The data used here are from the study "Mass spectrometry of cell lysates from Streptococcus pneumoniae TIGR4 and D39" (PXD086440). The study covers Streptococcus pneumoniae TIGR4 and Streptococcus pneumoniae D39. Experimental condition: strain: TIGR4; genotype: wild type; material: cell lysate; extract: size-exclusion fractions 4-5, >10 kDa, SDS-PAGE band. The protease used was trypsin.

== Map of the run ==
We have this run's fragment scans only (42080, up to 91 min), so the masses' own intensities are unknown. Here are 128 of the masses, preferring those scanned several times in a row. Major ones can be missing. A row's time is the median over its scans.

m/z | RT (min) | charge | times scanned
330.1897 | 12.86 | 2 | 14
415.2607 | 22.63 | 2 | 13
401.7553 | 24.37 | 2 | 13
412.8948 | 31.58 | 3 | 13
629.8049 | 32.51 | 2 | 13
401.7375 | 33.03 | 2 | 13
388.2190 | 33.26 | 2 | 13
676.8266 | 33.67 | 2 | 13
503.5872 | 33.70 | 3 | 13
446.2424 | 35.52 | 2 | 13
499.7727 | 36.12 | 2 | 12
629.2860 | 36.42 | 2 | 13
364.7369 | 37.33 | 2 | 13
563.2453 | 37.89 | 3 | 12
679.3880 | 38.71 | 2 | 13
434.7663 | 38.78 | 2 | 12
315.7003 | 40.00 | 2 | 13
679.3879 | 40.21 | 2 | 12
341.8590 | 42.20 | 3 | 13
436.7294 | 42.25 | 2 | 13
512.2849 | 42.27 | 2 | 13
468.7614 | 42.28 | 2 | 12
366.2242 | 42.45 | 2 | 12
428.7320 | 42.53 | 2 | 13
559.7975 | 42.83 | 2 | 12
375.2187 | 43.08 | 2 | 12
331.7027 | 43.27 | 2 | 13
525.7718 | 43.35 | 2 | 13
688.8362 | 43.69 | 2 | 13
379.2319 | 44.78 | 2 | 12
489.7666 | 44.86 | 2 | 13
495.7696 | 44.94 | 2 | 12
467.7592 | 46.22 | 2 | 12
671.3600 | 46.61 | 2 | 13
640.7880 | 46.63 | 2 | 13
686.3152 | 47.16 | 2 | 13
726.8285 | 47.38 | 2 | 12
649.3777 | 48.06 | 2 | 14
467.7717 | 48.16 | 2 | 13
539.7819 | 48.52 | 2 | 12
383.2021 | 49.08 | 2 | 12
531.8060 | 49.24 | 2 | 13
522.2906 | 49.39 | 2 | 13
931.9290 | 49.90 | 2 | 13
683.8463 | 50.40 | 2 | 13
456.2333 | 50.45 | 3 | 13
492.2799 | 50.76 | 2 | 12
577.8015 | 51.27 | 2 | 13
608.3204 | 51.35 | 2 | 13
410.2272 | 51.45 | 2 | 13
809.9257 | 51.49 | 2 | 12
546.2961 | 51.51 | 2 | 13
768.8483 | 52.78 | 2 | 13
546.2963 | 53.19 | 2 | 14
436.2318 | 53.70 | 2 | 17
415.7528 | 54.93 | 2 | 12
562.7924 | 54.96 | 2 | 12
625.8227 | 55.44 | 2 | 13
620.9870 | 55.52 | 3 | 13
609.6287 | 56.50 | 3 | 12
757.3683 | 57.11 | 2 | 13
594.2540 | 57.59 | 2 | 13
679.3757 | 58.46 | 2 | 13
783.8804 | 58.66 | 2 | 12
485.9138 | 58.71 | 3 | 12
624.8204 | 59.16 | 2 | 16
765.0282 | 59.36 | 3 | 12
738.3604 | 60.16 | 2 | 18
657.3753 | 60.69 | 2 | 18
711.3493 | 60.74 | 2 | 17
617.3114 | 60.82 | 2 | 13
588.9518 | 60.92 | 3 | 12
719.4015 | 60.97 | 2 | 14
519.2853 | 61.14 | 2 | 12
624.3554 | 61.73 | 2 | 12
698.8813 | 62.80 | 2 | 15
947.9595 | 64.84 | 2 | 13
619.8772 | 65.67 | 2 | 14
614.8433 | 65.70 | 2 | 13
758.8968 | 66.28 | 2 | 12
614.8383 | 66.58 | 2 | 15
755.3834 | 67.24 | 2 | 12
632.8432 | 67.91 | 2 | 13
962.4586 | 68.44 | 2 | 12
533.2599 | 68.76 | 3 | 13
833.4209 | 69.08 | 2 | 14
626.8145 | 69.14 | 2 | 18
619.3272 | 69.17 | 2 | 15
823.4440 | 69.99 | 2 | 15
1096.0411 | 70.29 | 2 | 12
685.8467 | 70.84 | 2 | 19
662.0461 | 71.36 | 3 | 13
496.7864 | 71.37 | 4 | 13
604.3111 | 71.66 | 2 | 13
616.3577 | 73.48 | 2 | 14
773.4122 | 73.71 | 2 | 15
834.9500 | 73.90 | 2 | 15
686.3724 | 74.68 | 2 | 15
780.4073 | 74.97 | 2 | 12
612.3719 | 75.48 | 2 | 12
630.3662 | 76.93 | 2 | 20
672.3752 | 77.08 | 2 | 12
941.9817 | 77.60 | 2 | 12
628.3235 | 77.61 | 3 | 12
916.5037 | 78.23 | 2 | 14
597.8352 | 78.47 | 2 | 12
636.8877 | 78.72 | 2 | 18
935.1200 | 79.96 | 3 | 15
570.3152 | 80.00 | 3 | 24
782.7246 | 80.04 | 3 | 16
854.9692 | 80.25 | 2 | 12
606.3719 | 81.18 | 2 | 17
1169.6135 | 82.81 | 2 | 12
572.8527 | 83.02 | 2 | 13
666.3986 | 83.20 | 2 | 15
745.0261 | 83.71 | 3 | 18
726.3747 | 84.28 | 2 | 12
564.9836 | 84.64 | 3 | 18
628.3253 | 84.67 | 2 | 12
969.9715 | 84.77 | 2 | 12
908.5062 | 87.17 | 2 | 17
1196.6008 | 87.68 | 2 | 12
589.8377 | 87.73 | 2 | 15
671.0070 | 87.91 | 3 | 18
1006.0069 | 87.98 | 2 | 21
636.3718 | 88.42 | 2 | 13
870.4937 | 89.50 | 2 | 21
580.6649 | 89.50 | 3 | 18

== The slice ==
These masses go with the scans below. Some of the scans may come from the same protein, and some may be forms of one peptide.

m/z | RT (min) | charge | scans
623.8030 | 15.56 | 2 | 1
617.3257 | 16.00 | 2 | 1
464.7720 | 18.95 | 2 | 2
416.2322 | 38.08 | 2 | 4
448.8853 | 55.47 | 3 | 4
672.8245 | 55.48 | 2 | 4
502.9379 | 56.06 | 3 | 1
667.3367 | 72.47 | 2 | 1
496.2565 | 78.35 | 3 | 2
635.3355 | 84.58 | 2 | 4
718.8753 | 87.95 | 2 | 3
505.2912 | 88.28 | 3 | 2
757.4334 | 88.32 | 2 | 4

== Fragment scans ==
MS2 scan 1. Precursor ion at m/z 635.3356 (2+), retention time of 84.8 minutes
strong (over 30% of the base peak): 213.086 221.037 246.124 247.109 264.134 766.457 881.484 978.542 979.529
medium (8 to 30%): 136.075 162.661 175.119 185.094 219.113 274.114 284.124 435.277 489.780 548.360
Best hit: QYPDAFLLFR
Assignment confidence: very strong
Peak identities: y1 +R (175.12), y3 +LF (435.28), y4 +L (548.36), y6 +AF (766.46), y7 +D (881.48), y8 +P (978.54), y8(2+) (489.78), b2-H2O (274.11), a2 (264.13), int. PD-CO (185.09), int. PD (213.09), int. AF (219.11), int. PDA (284.12), imm. Y (136.08)

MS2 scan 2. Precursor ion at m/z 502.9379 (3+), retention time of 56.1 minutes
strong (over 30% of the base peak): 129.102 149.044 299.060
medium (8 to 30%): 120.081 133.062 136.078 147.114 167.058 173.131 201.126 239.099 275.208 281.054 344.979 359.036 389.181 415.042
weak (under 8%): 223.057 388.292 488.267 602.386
Best hit: LSPGMQQYVDIKK
Assignment confidence: strong
Peak identities: y1 +K (147.11), y2 +K (275.21), y3 +I (388.29), y5 +VD (602.39), b2 +LS (201.13), y1-H2O (129.10), a2 (173.13), imm. Y (136.08)

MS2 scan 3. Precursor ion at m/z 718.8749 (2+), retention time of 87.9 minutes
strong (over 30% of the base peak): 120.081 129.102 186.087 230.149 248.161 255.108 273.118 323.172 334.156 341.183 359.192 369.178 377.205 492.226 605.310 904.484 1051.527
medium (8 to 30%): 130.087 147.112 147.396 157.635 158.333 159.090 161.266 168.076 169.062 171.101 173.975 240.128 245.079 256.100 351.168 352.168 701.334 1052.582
Best hit: QGSLFWLLDETK
Assignment confidence: very strong
Peak identities: y1 +K (147.11), y2 +T (248.16), y3 +E (377.21), y4 +D (492.23), y5 +L (605.31), y7 +WL (904.48), y8 +F (1051.53), b2 +QG (186.09), b3 +S (273.12), y1-H2O (129.10), y1-NH3 (130.09), y2-H2O (230.15), y3-H2O (359.19), b2-H2O (168.08), b2-NH3 (169.06), b3-H2O (255.11), b4-NH3 (369.18), b6-H2O (701.33), int. FW (334.16), imm. F (120.08), imm. W (159.09)

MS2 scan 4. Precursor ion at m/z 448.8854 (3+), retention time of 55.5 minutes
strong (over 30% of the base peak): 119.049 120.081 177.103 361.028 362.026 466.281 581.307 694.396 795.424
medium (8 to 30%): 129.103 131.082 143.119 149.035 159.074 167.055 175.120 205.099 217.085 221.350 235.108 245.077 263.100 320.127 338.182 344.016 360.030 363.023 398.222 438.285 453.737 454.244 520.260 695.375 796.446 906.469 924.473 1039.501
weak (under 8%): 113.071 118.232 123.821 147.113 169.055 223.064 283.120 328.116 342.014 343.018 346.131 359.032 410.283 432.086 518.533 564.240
Best hit: TGFDETLDKYR
Assignment confidence: very strong
Peak identities: y1 +R (175.12), y2 +Y (338.18), y3 +K (466.28), y4 +D (581.31), y5 +L (694.40), y6 +T (795.42), y6(2+) (398.22), y7 +E (924.47), y8 +D (1039.50), y8(2+) (520.26), b2 +TG (159.07), y7-H2O (906.47), y7-H2O(2+) (453.74), a2 (131.08), int. GF-CO (177.10), int. GF (205.10), int. FD-CO (235.11), int. DE (245.08), int. FD (263.10), int. GFD (320.13), imm. F (120.08)

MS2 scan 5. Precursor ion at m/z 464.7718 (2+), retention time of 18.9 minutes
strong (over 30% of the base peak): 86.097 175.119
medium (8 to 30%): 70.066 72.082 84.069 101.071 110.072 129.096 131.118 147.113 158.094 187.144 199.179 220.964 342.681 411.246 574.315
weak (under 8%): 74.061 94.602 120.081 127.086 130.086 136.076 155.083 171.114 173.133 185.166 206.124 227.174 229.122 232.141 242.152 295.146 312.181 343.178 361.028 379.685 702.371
Best hit: LLQYVHR
Assignment confidence: very strong
Peak identities: y1 +R (175.12), y2 +H (312.18), y3 +V (411.25), y4 +Y (574.32), y5 +Q (702.37), b2 +LL (227.17), y1-NH3 (158.09), y2-NH3 (295.15), y5-NH3(2+) (343.18), a2 (199.18), int. LQ (242.15), imm. V (72.08), imm. L/I (86.10), imm. Q (101.07), imm. H (110.07), imm. Y (136.08)

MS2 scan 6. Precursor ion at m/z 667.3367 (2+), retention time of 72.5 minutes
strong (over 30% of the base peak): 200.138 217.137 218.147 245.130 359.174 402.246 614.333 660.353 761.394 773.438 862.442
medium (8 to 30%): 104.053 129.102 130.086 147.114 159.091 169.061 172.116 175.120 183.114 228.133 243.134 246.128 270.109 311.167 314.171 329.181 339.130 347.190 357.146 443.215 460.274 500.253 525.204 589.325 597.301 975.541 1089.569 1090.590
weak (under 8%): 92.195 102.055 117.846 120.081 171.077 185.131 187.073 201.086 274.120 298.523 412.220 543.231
Best hit: EGTSWIAEIEAK
Assignment confidence: very strong
Peak identities: y1 +K (147.11), y2 +A (218.15), y3 +E (347.19), y4 +I (460.27), y5 +E (589.33), y6 +A (660.35), y7 +I (773.44), b2 +EG (187.07), y1-H2O (129.10), y1-NH3 (130.09), y2-H2O (200.14), y3-H2O (329.18), b2-H2O (169.06), b3-H2O (270.11), b4-H2O (357.15), a1 (102.06), int. IAE (314.17), int. AEIE (443.22), imm. W (159.09)
Probably mixed in: MINITFPDGAVR/2 at m/z 667.35, with y1 (175.12), b2 (245.13), b3 (359.17), y4 (402.25), y7 (761.39), y8 (862.44), y10 (1089.57)

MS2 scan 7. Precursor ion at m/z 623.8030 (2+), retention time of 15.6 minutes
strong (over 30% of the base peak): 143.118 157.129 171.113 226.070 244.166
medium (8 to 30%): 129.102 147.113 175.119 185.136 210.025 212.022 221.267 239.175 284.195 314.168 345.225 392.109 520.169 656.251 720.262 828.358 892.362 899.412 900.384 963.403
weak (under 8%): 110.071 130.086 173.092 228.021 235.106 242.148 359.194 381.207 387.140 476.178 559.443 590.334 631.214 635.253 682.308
Best hit: VAIAEQM(+15.99)EDPK
Assignment confidence: very strong
Peak identities: y1 +K (147.11), y2 +P (244.17), y3 +D (359.19), y7 (892.36), y8 +A (963.40), b2 +VA (171.11), b3 +I (284.20), y1-H2O (129.10), y1-NH3 (130.09), y8-CH4SO (899.41), a2 (143.12), int. IAE (314.17), int. M(+15.99)ED (392.11), int. AEQM(+15.99) (476.18), int. QM(+15.99)ED (520.17)

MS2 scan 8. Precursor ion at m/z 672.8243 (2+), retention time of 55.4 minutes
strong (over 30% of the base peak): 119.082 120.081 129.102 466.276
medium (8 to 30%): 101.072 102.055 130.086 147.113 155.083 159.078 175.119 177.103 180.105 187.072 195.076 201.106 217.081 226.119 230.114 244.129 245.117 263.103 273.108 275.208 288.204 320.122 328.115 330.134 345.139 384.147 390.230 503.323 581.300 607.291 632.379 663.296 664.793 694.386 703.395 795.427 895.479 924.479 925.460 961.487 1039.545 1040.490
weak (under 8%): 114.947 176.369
Same neutral mass as scan 4, at another charge and at about the same time. Shared peaks include that scan's b2, y1, y3, y4, y5, y6 and y7.
Best hit: TGFDETLDKYR
Assignment confidence: very strong
Peak identities: y1 +R (175.12), y3 +KY (466.28), y4 +D (581.30), y5 +L (694.39), y6 +T (795.43), y7 +E (924.48), b2 +TG (159.08), int. GFD (320.12), imm. E (102.06), imm. F (120.08)

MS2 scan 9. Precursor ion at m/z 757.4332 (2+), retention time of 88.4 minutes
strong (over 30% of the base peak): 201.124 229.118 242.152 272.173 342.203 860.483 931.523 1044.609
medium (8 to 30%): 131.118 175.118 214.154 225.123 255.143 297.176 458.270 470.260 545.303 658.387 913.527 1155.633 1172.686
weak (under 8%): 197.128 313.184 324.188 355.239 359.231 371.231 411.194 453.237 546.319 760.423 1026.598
Best hit: DLLQLATTLSSVPR
Assignment confidence: very strong
Peak identities: y1 +R (175.12), y2 +P (272.17), y4 +SV (458.27), y5 +S (545.30), y6 +L (658.39), y8 +TT (860.48), y9 +A (931.52), y10 +L (1044.61), b2 +DL (229.12), b3 +L (342.20), b4 +Q (470.26), y2-NH3 (255.14), y10-H2O (1026.60), y11-NH3 (1155.63), b3-H2O (324.19), b4-NH3 (453.24), a2 (201.12), int. VP (197.13), int. LQ-CO (214.15), int. LQ (242.15)

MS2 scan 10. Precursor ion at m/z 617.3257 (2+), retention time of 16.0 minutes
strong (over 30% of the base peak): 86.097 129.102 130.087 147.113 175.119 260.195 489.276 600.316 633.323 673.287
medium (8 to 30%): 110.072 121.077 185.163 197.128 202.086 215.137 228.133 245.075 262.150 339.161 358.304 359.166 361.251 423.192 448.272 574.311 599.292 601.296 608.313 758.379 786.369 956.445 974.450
Best hit: ERENSGISTLK
Assignment confidence: very strong
Peak identities: y1 +K (147.11), y2 +L (260.20), y4 +ST (448.27), b6 (673.29), b7 +I (786.37), b9 +ST (974.45), y1-H2O (129.10), y1-NH3 (130.09), b9-H2O (956.45), a7 (758.38), parent-H2O(2+) (608.31), int. TL-H2O (197.13), int. TL (215.14), imm. L/I (86.10)

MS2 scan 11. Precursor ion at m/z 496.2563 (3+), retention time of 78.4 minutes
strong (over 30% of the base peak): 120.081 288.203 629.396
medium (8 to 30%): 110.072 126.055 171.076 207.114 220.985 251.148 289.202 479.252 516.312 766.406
Best hit: ESFEDLHLLDLR
Assignment confidence: strong
Peak identities: y2 +LR (288.20), y4 +LD (516.31), y5 +L (629.40), int. LH (251.15), imm. H (110.07), imm. F (120.08)

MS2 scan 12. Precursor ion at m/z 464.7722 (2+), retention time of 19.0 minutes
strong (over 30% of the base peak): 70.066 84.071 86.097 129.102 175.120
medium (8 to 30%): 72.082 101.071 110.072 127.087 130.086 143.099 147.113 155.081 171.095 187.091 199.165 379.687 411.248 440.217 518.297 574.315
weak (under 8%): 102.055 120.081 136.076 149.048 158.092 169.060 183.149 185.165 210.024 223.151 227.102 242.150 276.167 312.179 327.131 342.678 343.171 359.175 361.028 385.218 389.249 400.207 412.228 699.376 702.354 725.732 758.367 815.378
The same precursor as scan 5 and at about the same time. The peaks in common include that scan's y1, y2, y3 and y4.
Best hit: LLQYVHR
Assignment confidence: very strong
Peak identities: y1 +R (175.12), y2 +H (312.18), y3 +V (411.25), y4 +Y (574.32), b4 (518.30), y1-NH3 (158.09), y5-NH3(2+) (343.17), imm. V (72.08), imm. L/I (86.10), imm. Q (101.07), imm. H (110.07), imm. Y (136.08)

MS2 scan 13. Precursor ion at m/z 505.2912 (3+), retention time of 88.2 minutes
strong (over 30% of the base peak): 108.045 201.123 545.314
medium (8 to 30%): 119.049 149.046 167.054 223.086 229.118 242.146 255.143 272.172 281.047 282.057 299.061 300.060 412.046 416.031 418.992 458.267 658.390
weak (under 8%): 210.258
The same neutral mass as scan 9, in a different charge state and at about the same time. Recurring here: that scan's b2, y2, y4 and y6.
Best hit: DLLQLATTLSSVPR
Assignment confidence: strong
Peak identities: y2 +PR (272.17), y4 +SV (458.27), y6 +LS (658.39), b2 +DL (229.12), y2-NH3 (255.14), a2 (201.12)

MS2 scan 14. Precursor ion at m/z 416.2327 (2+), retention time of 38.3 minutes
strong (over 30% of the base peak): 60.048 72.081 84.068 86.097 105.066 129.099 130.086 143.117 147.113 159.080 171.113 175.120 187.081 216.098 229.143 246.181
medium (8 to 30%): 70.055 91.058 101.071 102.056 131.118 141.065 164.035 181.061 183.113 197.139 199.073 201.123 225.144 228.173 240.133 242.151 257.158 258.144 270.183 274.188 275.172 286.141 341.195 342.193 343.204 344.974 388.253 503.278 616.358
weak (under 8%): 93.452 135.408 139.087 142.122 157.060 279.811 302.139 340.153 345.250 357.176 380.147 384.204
Best hit: SQIDIQK
Assignment confidence: strong
Peak identities: y1 +K (147.11), y2 +Q (275.17), y3 +I (388.25), y4 +D (503.28), y5 +I (616.36), b2 +SQ (216.10), y1-NH3 (130.09), y2-H2O (257.16), y2-NH3 (258.14), b2-NH3 (199.07), int. QID (357.18), imm. L/I (86.10), imm. Q (101.07)

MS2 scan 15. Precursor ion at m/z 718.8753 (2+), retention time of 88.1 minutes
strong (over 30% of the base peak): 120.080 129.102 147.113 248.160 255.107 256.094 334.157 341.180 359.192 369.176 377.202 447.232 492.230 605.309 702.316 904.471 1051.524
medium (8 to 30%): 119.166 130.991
The same precursor as scan 3 and at about the same time. The peaks in common include scan 3's y1, y2, y3, y4, y5 and y7.
Best hit: QGSLFWLLDETK
Assignment confidence: very strong
Peak identities: y1 +K (147.11), y2 +T (248.16), y3 +E (377.20), y4 +D (492.23), y5 +L (605.31), y7 +WL (904.47), y1-H2O (129.10), y3-H2O (359.19), b3-H2O (255.11), b3-NH3 (256.09), b4-NH3 (369.18), b6-NH3 (702.32), int. FW (334.16), imm. F (120.08)

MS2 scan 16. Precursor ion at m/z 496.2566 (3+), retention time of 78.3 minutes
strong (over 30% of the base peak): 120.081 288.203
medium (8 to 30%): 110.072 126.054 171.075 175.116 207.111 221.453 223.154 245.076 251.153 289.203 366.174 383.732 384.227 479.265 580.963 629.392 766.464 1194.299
Best hit: ESFEDLHLLDLR
Assignment confidence: strong
Peak identities: y1 +R (175.12), y2 +L (288.20), y5 +LLD (629.39), y6 +H (766.46), y6(2+) (383.73), int. ED (245.08), int. DLH (366.17), imm. H (110.07), imm. F (120.08)

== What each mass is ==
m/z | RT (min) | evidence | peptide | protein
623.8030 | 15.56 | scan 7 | VAIAEQM(+15.99)EDPK | mutS
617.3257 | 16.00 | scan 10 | ERENSGISTLK | mutS
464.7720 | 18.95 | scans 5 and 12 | LLQYVHR | mutS
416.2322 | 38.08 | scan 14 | SQIDIQK | a variant or close relative of mutS
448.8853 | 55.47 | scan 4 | TGFDETLDKYR | mutS
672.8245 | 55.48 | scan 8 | TGFDETLDKYR | mutS
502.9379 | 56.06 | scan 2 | LSPGMQQYVDIKK | mutS
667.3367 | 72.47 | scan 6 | EGTSWIAEIEAK | mutS
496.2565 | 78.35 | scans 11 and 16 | ESFEDLHLLDLR | mutS
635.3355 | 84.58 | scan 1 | QYPDAFLLFR | mutS
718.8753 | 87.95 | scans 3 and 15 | QGSLFWLLDETK | mutS
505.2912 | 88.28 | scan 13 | DLLQLATTLSSVPR | mutS
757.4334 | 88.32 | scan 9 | DLLQLATTLSSVPR | mutS

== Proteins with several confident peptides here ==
- Scans 1, 2, 3, 4, 5, 6, 7, 8, 9, 10, 11, 12, 13, 14, 15 and 16: 11 peptides of DNA mismatch repair protein MutS (mutS, Q04I96) or of its close relatives.